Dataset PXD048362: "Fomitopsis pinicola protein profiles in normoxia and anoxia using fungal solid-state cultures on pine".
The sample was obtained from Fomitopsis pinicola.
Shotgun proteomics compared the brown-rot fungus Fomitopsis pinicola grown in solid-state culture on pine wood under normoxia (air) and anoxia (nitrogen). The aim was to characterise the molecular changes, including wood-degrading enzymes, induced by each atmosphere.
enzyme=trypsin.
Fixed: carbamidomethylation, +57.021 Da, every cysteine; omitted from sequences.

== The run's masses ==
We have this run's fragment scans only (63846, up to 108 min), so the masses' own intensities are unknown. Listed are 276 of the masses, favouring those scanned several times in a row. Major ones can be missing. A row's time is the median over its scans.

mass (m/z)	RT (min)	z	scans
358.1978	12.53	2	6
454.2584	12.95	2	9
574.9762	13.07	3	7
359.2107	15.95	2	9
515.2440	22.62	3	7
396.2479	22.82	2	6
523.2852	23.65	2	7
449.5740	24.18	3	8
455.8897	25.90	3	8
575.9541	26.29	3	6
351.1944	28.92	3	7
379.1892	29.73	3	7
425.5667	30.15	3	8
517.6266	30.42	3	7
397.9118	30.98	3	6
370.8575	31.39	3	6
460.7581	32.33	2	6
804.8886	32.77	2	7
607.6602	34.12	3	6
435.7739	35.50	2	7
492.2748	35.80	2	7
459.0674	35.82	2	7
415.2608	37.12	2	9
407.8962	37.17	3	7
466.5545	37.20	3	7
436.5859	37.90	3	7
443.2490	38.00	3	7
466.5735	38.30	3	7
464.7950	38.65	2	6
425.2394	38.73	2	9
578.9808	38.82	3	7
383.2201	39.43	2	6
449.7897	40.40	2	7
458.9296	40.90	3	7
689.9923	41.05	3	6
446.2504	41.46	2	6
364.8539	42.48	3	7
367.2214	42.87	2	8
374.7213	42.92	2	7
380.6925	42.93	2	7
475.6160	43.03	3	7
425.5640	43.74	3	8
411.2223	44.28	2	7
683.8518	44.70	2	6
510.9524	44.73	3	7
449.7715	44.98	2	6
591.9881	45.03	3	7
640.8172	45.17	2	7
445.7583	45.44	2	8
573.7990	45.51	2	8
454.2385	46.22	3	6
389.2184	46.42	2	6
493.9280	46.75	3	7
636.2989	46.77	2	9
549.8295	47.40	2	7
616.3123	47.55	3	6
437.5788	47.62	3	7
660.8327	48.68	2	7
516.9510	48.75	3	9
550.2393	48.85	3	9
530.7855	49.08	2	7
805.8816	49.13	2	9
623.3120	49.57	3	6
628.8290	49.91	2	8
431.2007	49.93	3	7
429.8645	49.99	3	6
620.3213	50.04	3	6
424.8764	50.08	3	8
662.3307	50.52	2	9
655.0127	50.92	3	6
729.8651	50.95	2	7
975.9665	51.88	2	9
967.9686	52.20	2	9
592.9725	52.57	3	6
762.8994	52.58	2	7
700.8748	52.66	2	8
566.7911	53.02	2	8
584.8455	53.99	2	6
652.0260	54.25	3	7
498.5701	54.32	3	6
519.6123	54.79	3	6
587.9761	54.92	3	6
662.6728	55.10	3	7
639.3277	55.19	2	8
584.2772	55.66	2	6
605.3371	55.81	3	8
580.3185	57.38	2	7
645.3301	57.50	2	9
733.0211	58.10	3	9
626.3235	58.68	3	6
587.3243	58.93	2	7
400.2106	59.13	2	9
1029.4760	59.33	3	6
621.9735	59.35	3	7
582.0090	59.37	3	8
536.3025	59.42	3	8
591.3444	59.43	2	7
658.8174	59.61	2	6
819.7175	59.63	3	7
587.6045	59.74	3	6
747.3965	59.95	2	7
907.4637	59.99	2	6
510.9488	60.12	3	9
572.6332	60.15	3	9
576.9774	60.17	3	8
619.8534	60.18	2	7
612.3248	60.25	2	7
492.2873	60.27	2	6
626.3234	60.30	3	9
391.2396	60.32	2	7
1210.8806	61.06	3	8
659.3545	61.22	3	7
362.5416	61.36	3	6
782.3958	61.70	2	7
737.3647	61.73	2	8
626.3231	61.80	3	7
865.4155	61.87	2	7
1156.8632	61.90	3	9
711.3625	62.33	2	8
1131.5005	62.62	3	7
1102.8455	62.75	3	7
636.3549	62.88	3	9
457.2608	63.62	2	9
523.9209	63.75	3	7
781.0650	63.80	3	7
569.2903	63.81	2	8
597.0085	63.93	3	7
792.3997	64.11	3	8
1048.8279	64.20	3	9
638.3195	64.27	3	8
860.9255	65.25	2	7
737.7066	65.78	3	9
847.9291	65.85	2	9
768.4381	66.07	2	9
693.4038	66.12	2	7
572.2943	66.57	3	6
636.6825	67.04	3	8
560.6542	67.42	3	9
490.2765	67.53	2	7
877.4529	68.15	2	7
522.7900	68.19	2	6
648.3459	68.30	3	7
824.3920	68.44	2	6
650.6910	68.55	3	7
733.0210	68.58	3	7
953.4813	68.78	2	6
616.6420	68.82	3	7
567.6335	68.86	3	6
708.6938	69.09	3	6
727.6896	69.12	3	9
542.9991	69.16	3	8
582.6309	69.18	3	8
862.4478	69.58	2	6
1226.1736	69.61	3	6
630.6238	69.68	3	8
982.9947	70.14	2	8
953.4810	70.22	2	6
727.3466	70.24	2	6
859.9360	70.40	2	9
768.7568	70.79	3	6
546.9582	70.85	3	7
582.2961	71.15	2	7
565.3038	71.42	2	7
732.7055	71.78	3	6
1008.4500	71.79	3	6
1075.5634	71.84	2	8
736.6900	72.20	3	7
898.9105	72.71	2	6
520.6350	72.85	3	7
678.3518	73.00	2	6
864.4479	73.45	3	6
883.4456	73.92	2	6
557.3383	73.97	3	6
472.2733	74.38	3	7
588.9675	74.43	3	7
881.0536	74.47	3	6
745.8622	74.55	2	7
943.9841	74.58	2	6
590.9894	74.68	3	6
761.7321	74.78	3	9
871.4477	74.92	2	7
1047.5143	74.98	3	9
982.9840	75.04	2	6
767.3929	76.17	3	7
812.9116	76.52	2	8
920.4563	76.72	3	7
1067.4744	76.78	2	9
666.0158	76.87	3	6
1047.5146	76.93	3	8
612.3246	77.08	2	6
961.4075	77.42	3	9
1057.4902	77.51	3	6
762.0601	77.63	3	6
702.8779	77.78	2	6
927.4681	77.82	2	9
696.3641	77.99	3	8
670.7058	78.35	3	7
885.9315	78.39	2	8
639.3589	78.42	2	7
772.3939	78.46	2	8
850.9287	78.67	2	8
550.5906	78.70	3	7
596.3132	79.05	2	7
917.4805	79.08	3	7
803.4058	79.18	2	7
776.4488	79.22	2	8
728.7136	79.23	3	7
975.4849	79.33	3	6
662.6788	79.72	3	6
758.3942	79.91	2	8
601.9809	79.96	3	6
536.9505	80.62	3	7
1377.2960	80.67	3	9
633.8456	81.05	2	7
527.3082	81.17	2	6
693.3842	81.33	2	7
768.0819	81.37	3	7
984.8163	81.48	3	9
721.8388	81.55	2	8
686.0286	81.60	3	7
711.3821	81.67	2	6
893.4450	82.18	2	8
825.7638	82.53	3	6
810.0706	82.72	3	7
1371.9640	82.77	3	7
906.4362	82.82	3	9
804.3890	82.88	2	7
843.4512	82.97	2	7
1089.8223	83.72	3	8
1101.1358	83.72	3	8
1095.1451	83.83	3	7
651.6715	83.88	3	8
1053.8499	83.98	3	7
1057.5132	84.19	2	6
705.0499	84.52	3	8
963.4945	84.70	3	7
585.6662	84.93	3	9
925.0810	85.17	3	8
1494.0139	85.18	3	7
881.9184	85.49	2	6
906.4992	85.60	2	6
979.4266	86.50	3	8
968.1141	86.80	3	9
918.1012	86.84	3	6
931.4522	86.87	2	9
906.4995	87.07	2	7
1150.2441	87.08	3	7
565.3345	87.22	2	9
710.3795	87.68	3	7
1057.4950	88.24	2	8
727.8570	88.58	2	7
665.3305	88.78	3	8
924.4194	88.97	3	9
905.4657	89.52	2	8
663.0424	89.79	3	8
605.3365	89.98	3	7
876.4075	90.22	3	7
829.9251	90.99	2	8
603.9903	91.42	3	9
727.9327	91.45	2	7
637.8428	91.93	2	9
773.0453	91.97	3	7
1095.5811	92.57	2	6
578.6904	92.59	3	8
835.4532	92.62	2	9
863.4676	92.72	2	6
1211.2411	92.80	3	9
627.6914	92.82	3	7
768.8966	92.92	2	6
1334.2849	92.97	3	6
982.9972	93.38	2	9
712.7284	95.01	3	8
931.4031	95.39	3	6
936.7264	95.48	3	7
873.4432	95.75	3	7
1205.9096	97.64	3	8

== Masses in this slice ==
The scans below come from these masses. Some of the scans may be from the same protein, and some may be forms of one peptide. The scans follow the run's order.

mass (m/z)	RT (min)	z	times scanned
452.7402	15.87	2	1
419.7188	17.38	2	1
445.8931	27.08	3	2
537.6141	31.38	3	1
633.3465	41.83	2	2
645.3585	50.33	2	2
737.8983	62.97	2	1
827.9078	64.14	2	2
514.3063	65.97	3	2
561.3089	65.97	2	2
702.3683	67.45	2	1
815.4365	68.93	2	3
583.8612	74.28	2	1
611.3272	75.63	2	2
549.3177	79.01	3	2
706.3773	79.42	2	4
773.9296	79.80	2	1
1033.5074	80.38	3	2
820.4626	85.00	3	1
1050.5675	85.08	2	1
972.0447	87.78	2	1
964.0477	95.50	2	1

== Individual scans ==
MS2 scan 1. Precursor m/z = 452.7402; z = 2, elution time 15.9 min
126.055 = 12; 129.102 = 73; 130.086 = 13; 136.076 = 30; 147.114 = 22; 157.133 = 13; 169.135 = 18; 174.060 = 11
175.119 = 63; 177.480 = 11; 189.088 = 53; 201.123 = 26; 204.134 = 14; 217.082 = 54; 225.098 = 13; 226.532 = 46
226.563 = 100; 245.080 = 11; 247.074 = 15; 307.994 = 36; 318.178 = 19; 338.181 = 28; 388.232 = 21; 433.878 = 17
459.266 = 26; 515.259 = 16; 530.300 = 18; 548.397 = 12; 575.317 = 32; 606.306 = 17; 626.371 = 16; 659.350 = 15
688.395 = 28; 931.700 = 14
Ion assignments: 129.10 y1-18, 217.08 b2, 189.09 a2, 575.32 y6, 688.40 y7, 147.11 y1, 318.18 y3, 204.13 y2, 130.09 y1-17
Match: SELGTVNGK (0.99)
Protein: Uncharacterized protein (FOMPIDRAFT_100664, S8F3K6, Fomitopsis schrenkii)

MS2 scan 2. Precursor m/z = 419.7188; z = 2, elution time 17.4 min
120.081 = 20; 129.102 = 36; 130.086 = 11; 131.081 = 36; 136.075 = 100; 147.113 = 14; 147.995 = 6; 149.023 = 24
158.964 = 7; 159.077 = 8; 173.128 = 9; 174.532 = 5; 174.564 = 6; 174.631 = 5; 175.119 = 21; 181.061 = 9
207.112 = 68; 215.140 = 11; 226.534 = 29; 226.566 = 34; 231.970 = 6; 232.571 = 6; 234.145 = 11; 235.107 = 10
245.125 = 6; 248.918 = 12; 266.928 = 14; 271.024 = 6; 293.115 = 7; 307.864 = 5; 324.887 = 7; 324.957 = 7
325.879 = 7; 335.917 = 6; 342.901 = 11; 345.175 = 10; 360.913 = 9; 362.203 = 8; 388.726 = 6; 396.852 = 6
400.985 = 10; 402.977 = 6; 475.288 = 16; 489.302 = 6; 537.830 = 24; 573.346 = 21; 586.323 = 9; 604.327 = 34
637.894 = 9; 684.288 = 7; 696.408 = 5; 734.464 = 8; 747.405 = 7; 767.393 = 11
Ion assignments: 136.08 imm Y, 207.11 a2, 129.10 y1-18, 604.33 y5, 475.29 y4, 147.11 y1, 234.15 y2, 130.09 y1-17, 767.39 y6, 235.11 b2, 345.18 y3-17, 586.32 y5-18, 362.20 y3
Match: AYELQSK (0.99)
Protein: Ribosomal protein L29 (FOMPIDRAFT_1154361, S8F1K9, Fomitopsis schrenkii)

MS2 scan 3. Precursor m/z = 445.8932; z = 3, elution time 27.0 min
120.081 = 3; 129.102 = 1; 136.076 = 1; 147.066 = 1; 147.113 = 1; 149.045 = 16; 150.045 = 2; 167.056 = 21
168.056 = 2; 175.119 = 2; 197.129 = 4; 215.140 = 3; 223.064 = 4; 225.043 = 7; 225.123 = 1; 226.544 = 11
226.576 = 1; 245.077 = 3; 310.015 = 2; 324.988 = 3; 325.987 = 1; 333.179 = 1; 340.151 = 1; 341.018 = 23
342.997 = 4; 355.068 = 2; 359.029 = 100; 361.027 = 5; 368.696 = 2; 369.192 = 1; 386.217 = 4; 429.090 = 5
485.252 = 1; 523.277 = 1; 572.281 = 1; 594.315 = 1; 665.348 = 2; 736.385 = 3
Ion assignments: 386.22 y3, 215.14 a2, 736.39 y7, 368.70 y7^2, 665.35 y6, 175.12 y1, 572.28 b11-18^2, 594.32 y5, 523.28 y4, 333.18 y6^2, 225.12 b2-18, 369.19 y3-17, 340.15 b3-18
Match: ELDELAAAHPNR (0.90)
Protein: a variant or close relative of NADH-cytochrome b5 reductase (FOMPIDRAFT_1021945, S8EGN9, Fomitopsis schrenkii)

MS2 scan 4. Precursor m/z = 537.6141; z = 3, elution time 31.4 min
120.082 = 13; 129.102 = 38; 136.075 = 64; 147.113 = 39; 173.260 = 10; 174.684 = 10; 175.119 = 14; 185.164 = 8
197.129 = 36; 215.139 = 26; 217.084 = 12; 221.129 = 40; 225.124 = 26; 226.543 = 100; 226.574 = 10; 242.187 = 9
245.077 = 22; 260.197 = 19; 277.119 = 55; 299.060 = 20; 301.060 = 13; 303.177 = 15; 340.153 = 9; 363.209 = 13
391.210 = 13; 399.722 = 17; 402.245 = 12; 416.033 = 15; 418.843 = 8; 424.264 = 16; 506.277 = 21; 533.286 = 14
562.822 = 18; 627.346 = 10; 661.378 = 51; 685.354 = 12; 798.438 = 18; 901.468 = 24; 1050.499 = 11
Compared with scan 3, the neutral mass is about 275.16 Da heavier. Shifted by that mass, divided by the ion's charge: that scan's y3 to 661.38 (y5 here), y4 to 798.44 (y6 here), y7^2 to 506.28 (y9^2 here).
Ion assignments: 661.38 y5, 147.11 y1, 129.10 y1-18, 225.12 b2-18, 215.14 a2, 506.28 y9^2, 562.82 y10^2, 798.44 y6, 399.72 y6^2, 391.21 y6-17^2, 120.08 imm F, 627.35 y11^2, 340.15 b3-18
Match: ELDELAAAHPNRFK (0.90)
Protein: a variant or close relative of NADH-cytochrome b5 reductase (FOMPIDRAFT_1021945, S8EGN9, Fomitopsis schrenkii)

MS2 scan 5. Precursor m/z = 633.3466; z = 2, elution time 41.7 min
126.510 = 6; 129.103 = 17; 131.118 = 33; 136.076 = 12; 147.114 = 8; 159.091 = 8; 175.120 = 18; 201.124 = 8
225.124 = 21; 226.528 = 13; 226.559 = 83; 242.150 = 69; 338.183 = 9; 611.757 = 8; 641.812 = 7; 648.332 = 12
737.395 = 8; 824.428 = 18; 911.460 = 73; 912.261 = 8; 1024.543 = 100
Ion assignments: 1024.54 y9, 911.46 y8, 242.15 b2, 225.12 b2-17, 175.12 y1, 824.43 y7, 136.08 imm Y, 338.18 y2, 201.12 IS internal, 737.40 y6
Match: IQISSNTAIYR (0.99)
Protein: NADH-cytochrome b5 reductase (FOMPIDRAFT_1021945, S8EGN9, Fomitopsis schrenkii)

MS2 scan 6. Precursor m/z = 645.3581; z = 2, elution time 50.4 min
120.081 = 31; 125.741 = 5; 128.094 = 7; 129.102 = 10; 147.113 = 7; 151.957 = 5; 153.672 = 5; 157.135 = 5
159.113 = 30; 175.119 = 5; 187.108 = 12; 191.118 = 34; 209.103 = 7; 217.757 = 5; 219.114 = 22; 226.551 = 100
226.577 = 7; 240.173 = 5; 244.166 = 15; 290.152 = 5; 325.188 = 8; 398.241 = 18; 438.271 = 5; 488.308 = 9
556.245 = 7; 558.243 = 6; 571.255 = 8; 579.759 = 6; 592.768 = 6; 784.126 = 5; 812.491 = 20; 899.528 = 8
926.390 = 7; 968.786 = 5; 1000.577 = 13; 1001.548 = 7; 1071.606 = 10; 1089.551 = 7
Ion assignments: 191.12 a2, 120.08 imm F, 219.11 b2, 812.49 y7, 398.24 y7-17^2, 1000.58 y9, 1071.61 y10, 129.10 y1-18, 488.31 y4, 325.19 PQV internal, 899.53 y8, 147.11 y1, 290.15 b3, 438.27 PQVL internal
Match: AFATSPQVLVEK (0.99)
Protein: Uncharacterized protein (FOMPIDRAFT_100664, S8F3K6, Fomitopsis schrenkii)

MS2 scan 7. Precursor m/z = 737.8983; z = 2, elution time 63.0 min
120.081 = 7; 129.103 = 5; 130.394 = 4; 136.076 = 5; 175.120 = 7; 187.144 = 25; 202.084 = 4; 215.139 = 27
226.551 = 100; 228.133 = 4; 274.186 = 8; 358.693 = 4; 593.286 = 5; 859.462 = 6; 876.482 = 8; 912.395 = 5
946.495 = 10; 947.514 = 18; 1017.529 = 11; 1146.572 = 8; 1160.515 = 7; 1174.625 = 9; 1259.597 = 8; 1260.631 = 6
Ion assignments: 215.14 b2, 187.14 a2, 1017.53 y10, 946.50 y9, 1146.57 y11, 175.12 y1, 859.46 y8
Match: TLLEASASVANLER picked at isotope +1 (0.90); NSVNIASLTASEIR (0.05)
Protein: Uncharacterized protein (FOMPIDRAFT_1144623, S8FU09, Fomitopsis schrenkii)

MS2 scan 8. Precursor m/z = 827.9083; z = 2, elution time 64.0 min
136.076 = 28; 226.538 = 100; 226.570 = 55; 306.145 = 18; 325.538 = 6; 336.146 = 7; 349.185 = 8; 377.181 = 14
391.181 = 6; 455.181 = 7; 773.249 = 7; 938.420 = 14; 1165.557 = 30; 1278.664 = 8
Ion assignments: 1165.56 y12, 136.08 imm Y, 306.15 b3, 938.42 y9, 377.18 b4, 349.19 a4, 391.18 y3
Match: AAYALGGLGSGFAQDEK (0.90)
Protein: Uncharacterized protein (FOMPIDRAFT_100664, S8F3K6, Fomitopsis schrenkii)

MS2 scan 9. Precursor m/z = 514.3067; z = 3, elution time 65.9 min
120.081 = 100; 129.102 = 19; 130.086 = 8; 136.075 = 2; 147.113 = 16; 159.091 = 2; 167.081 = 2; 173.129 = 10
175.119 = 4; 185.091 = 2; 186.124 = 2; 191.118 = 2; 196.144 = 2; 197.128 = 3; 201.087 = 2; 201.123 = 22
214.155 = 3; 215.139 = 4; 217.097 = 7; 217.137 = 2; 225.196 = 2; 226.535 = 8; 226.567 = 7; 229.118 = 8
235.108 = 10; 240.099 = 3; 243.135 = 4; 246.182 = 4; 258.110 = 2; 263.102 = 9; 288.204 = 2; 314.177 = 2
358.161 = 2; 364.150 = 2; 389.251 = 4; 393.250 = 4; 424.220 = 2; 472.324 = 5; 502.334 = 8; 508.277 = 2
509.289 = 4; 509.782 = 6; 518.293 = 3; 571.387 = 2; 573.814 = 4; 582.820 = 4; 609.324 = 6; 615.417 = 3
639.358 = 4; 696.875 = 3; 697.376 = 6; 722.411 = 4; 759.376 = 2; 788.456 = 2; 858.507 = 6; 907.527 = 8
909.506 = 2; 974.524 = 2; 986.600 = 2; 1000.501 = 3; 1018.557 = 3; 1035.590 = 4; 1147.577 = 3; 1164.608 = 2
Ion assignments: 502.33 y4, 858.51 y7, 389.25 y3, 175.12 y1, 214.16 a2, 615.42 y5, 288.20 y2, 424.22 b4-18, 986.60 y8, 186.12 y3-18^2
Match: QLAELKNELLTLR (0.90)
Protein: Ribosomal protein L29 (FOMPIDRAFT_1154361, S8F1K9, Fomitopsis schrenkii)
Probably mixed in: FDLEQGKITDFVK, charge 3, m/z 513.94; its peaks: 147.11 y1, 246.18 y2, 263.10 b2, 393.25 y3, 508.28 y4, 609.32 y5, 722.41 y6, 907.53 y8, 1035.59 y9

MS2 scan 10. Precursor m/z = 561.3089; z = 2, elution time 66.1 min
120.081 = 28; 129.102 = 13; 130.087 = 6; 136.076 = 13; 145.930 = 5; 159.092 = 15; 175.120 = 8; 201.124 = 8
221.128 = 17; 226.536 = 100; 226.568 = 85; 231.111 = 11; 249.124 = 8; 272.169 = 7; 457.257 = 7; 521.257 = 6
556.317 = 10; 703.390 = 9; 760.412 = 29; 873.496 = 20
Ion assignments: 760.41 y7, 120.08 imm F, 873.50 y8, 221.13 a2, 231.11 b2-18, 556.32 y5, 703.39 y6, 249.12 b2, 175.12 y1, 457.26 y4, 272.17 y2
Match: FTLGFVANPR (0.99)
Protein: RNA helicase (FOMPIDRAFT_48557, S8F5C1, Fomitopsis schrenkii)

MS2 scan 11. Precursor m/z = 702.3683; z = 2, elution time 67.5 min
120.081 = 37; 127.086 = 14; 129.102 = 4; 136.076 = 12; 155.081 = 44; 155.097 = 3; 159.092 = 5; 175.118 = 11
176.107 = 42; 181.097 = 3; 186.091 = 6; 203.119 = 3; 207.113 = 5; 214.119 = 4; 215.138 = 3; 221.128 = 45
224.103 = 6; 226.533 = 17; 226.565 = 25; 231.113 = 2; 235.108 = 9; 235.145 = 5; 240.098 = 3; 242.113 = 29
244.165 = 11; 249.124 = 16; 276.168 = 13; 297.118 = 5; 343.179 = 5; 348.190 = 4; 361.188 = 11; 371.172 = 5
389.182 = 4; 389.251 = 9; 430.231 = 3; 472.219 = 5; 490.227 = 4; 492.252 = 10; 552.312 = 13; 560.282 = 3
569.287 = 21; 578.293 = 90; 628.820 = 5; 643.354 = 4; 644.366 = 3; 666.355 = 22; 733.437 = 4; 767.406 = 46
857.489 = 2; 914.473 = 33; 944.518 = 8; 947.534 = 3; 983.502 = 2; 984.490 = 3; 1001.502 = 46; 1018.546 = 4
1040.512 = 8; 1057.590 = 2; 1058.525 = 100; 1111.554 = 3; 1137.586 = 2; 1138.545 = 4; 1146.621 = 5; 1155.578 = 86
Ion assignments: 120.08 imm F, 175.12 y1, 1146.62 y11, 297.12 b3-18, 733.44 y6, 947.53 y8, 240.10 b2-18
Match: EQGAADVAVFLQR (0.90)
Protein: RNA helicase (FOMPIDRAFT_48557, S8F5C1, Fomitopsis schrenkii)
Probably mixed in: YALISTIGSVPGAR, charge 2, m/z 702.90; its peaks: 235.11 b2, 348.19 b3, 643.35 y7, 857.49 y9, 944.52 y10

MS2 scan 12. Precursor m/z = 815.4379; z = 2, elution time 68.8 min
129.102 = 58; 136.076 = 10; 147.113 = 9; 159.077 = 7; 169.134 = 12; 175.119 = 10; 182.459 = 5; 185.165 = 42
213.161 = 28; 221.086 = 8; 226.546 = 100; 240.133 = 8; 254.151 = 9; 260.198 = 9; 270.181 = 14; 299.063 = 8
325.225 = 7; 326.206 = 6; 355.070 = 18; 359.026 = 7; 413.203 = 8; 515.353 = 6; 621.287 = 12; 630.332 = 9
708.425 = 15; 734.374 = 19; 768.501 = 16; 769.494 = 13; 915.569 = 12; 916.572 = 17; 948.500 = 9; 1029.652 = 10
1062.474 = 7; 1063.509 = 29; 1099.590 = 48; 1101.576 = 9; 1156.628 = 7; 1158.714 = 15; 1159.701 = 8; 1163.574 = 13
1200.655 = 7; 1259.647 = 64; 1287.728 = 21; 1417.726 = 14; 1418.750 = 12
Ion assignments: 1259.65 y11, 185.17 a2, 213.16 b2, 734.37 y6, 270.18 b3, 1417.73 y13, 621.29 y5, 175.12 y1, 948.50 y8, 630.33 y11^2, 413.20 TPVD internal
Match: VLGTPVDTIITTEDR (0.99)
Protein: Uncharacterized protein (FOMPIDRAFT_100664, S8F3K6, Fomitopsis schrenkii)

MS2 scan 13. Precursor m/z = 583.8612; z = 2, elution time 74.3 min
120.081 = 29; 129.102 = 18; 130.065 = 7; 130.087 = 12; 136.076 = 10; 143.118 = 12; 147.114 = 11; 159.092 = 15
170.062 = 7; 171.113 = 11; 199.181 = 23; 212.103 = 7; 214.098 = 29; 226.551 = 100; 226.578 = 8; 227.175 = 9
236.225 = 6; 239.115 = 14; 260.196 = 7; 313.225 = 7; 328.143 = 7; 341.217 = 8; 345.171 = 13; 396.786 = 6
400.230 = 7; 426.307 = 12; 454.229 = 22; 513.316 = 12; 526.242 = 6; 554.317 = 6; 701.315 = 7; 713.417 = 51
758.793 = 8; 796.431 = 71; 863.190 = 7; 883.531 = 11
Ion assignments: 713.42 y6, 454.23 PLNE internal, 129.10 y1-18, 143.12 a2, 130.09 y1-17, 147.11 y1, 171.11 b2, 883.53 y8, 341.22 b4, 313.23 a4, 260.20 y2
Match: LGLGIPLNEIK (0.99)
Protein: Uncharacterized protein (FOMPIDRAFT_100664, S8F3K6, Fomitopsis schrenkii)

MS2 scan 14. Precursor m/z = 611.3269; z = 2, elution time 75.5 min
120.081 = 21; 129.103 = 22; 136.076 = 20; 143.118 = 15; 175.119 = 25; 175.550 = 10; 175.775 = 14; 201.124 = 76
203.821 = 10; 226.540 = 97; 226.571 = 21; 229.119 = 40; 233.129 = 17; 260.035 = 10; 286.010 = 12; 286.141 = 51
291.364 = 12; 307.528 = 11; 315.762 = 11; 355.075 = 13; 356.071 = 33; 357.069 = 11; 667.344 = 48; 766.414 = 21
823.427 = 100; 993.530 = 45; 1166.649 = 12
Ion assignments: 823.43 y7, 201.12 a2, 286.14 b3, 667.34 y5, 993.53 y9, 229.12 b2, 175.12 y1, 766.41 y6, 136.08 imm Y
Match: DLGLGVSYLER (0.99)
Protein: RNA helicase (FOMPIDRAFT_48557, S8F5C1, Fomitopsis schrenkii)

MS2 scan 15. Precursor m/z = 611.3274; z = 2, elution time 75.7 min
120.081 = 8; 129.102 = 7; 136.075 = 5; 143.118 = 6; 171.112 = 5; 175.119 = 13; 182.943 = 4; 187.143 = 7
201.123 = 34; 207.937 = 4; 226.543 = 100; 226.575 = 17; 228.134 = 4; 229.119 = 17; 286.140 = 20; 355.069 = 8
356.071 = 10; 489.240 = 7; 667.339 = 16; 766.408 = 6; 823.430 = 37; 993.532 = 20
The same precursor as scan 14 and at about the same time. The peaks in common include scan 14's b2, b3, y1, y5, y6, y7 and y9.
Ion assignments: 823.43 y7, 201.12 a2, 286.14 b3, 993.53 y9, 229.12 b2, 667.34 y5, 175.12 y1, 766.41 y6, 143.12 LG-28 internal, 136.08 imm Y, 171.11 LG internal, 228.13 GLG internal
Match: DLGLGVSYLER (0.99)
Protein: RNA helicase (FOMPIDRAFT_48557, S8F5C1, Fomitopsis schrenkii)

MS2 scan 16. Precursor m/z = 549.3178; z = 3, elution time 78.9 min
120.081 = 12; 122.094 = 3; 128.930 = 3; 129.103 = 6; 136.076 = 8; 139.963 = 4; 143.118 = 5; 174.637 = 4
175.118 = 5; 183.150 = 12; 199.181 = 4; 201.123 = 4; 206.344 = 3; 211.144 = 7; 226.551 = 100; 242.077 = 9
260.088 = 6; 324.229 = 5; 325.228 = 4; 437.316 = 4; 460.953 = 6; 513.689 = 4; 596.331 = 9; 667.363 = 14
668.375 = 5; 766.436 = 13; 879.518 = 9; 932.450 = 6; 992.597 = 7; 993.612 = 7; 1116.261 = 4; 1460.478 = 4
Ion assignments: 667.36 y6, 766.44 y7, 879.52 y8, 242.08 b3-18, 596.33 y5, 992.60 y9, 260.09 b3, 175.12 y1, 324.23 PIL internal, 437.32 PILL internal
Match: GSDLAPILLVAGLHNR (0.90)
Protein: Uncharacterized protein (FOMPIDRAFT_100664, S8F3K6, Fomitopsis schrenkii)

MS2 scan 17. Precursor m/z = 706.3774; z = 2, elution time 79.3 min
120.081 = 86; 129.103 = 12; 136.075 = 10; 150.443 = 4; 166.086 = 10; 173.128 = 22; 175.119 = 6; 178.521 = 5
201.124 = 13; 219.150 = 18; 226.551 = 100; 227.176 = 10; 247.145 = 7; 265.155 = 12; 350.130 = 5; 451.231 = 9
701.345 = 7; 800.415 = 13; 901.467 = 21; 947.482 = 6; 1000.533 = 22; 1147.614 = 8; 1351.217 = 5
Ion assignments: 120.08 imm F, 173.13 a2, 1000.53 b9, 901.47 b8, 201.12 b2, 265.16 y2, 166.09 y1, 451.23 b8^2, 247.15 y2-18
Match: TVSKLEDQVFVF (0.90)
Protein: NADH-cytochrome b5 reductase (FOMPIDRAFT_1021945, S8EGN9, Fomitopsis schrenkii)

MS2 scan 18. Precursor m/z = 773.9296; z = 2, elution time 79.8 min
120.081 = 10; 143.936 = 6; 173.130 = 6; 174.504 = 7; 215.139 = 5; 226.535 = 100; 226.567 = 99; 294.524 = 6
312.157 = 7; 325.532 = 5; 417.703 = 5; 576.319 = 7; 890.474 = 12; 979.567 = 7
Ion assignments: 890.47 y9, 576.32 y6, 312.16 b3-18, 173.13 a2
Match: LSELTISNIGGAMLK (0.60)
Protein: Uncharacterized protein (FOMPIDRAFT_100664, S8F3K6, Fomitopsis schrenkii), if the peptide is right

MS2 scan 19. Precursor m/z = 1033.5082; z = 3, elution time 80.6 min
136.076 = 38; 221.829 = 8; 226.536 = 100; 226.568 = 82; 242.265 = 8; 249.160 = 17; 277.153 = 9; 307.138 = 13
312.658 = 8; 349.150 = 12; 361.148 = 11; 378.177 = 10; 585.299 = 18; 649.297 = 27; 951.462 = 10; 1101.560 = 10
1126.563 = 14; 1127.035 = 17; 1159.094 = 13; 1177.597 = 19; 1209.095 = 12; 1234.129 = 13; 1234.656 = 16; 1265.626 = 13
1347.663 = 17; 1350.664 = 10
Ion assignments: -
Match: unknown

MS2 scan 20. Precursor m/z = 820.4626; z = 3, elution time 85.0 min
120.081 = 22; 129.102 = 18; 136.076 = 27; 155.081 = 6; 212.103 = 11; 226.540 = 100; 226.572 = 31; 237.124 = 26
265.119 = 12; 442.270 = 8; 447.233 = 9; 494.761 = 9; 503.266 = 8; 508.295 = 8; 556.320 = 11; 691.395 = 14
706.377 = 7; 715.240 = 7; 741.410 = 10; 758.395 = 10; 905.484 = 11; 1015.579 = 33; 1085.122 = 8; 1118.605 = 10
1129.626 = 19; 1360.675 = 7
Ion assignments: 1015.58 y10, 136.08 imm Y, 1129.63 y11, 129.10 y1-18, 691.40 y7, 556.32 y11-18^2, 1118.61 b10, 741.41 b7, 494.76 b9-17^2, 508.30 y10^2, 503.27 b9^2, 442.27 b4
Match: ALKEEGIYTILVNPNIATIATSK (0.90)
Protein: Uncharacterized protein (FOMPIDRAFT_100664, S8F3K6, Fomitopsis schrenkii)

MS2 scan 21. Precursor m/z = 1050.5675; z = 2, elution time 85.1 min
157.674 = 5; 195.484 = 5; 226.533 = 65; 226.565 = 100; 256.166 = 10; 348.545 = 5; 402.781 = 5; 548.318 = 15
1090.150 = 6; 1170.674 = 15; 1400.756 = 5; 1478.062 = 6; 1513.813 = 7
Ion assignments: 1170.67 y10, 548.32 y4, 256.17 b3, 1513.81 y14
Match: GVVLSMGGQTPNNIALPLYR (0.60)
Protein: Uncharacterized protein (FOMPIDRAFT_100664, S8F3K6, Fomitopsis schrenkii), if the peptide is right

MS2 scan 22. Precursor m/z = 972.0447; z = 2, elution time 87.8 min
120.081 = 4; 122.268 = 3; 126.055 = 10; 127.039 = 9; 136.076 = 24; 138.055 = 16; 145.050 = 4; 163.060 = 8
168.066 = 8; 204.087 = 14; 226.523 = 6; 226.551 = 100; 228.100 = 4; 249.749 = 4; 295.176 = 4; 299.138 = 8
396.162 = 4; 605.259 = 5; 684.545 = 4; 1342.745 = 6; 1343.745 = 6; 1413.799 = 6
Ion assignments: 1343.75 y13+i, 1342.75 y13, 1413.80 y14
Match: VLGM[Oxidation]IAGGTGITPMLQVIR (0.60)
Protein: NADH-cytochrome b5 reductase (FOMPIDRAFT_1021945, S8EGN9, Fomitopsis schrenkii), if the peptide is right

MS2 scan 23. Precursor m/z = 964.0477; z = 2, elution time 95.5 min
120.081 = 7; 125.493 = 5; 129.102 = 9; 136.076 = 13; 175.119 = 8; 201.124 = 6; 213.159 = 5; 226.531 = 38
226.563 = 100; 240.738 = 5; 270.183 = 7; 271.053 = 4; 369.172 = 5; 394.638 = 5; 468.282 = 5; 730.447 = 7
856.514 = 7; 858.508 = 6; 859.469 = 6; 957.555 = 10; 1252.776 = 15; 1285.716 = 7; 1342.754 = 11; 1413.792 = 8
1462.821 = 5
Ion assignments: 1342.75 y13, 957.56 y8, 1413.79 y14, 175.12 y1, 270.18 b3, 856.51 y7, 1285.72 y12, 213.16 b2
Match: VLGMIAGGTGITPMLQVIR (0.90)
Protein: NADH-cytochrome b5 reductase (FOMPIDRAFT_1021945, S8EGN9, Fomitopsis schrenkii)

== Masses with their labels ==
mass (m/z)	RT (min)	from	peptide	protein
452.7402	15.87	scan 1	SELGTVNGK	Uncharacterized protein (S8F3K6)
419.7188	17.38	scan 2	AYELQSK	Ribosomal protein L29 (S8F1K9)
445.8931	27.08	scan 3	ELDELAAAHPNR	a variant or close relative of NADH-cytochrome b5 reductase (S8EGN9)
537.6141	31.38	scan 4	ELDELAAAHPNRFK	a variant or close relative of NADH-cytochrome b5 reductase (S8EGN9)
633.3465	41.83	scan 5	IQISSNTAIYR	NADH-cytochrome b5 reductase (S8EGN9)
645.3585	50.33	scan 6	AFATSPQVLVEK	Uncharacterized protein (S8F3K6)
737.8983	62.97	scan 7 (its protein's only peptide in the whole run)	TLLEASASVANLER picked at isotope +1	Uncharacterized protein (S8FU09) (rests on one peptide)
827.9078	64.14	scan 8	AAYALGGLGSGFAQDEK	Uncharacterized protein (S8F3K6)
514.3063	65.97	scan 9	QLAELKNELLTLR	Ribosomal protein L29 (S8F1K9)
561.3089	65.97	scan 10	FTLGFVANPR	RNA helicase (S8F5C1)
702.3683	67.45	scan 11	EQGAADVAVFLQR	RNA helicase (S8F5C1)
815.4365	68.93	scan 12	VLGTPVDTIITTEDR	Uncharacterized protein (S8F3K6)
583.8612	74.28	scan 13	LGLGIPLNEIK	Uncharacterized protein (S8F3K6)
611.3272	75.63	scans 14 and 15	DLGLGVSYLER	RNA helicase (S8F5C1)
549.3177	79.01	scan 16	GSDLAPILLVAGLHNR	Uncharacterized protein (S8F3K6)
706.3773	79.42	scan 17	TVSKLEDQVFVF	NADH-cytochrome b5 reductase (S8EGN9)
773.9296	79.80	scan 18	LSELTISNIGGAMLK (uncertain)	Uncharacterized protein (S8F3K6), if the peptide is right
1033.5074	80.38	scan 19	unassigned	-
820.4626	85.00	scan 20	ALKEEGIYTILVNPNIATIATSK	Uncharacterized protein (S8F3K6)
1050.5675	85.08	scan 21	GVVLSMGGQTPNNIALPLYR (uncertain)	Uncharacterized protein (S8F3K6), if the peptide is right
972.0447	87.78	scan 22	VLGM[Oxidation]IAGGTGITPMLQVIR (uncertain)	NADH-cytochrome b5 reductase (S8EGN9), if the peptide is right
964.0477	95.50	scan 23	VLGMIAGGTGITPMLQVIR	NADH-cytochrome b5 reductase (S8EGN9)

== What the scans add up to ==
- Scans 1, 6, 8, 12, 13, 16 and 20: 7 peptides of Uncharacterized protein (FOMPIDRAFT_100664, S8F3K6, Fomitopsis schrenkii). These scans cover residues 516-538, 593-607, 648-664, 673-684, 801-811, 1681-1696 and 2089-2097 of its 2248 residues. Scans 18 and 21 may belong here too.
- Scans 2 and 9: 2 peptides of Ribosomal protein L29 (FOMPIDRAFT_1154361, S8F1K9, Fomitopsis schrenkii). These scans cover residues 7-13 and 21-33 of its 125 residues.
- Scans 3, 4, 5, 17 and 23: 5 peptides of NADH-cytochrome b5 reductase (FOMPIDRAFT_1021945, S8EGN9, Fomitopsis schrenkii) or of its close relatives. Scan 22 may belong here too.
- Scans 10, 11, 14 and 15: 3 peptides of RNA helicase (FOMPIDRAFT_48557, S8F5C1, Fomitopsis schrenkii). These scans cover residues 707-717, 890-899 and 965-977 of its 1003 residues.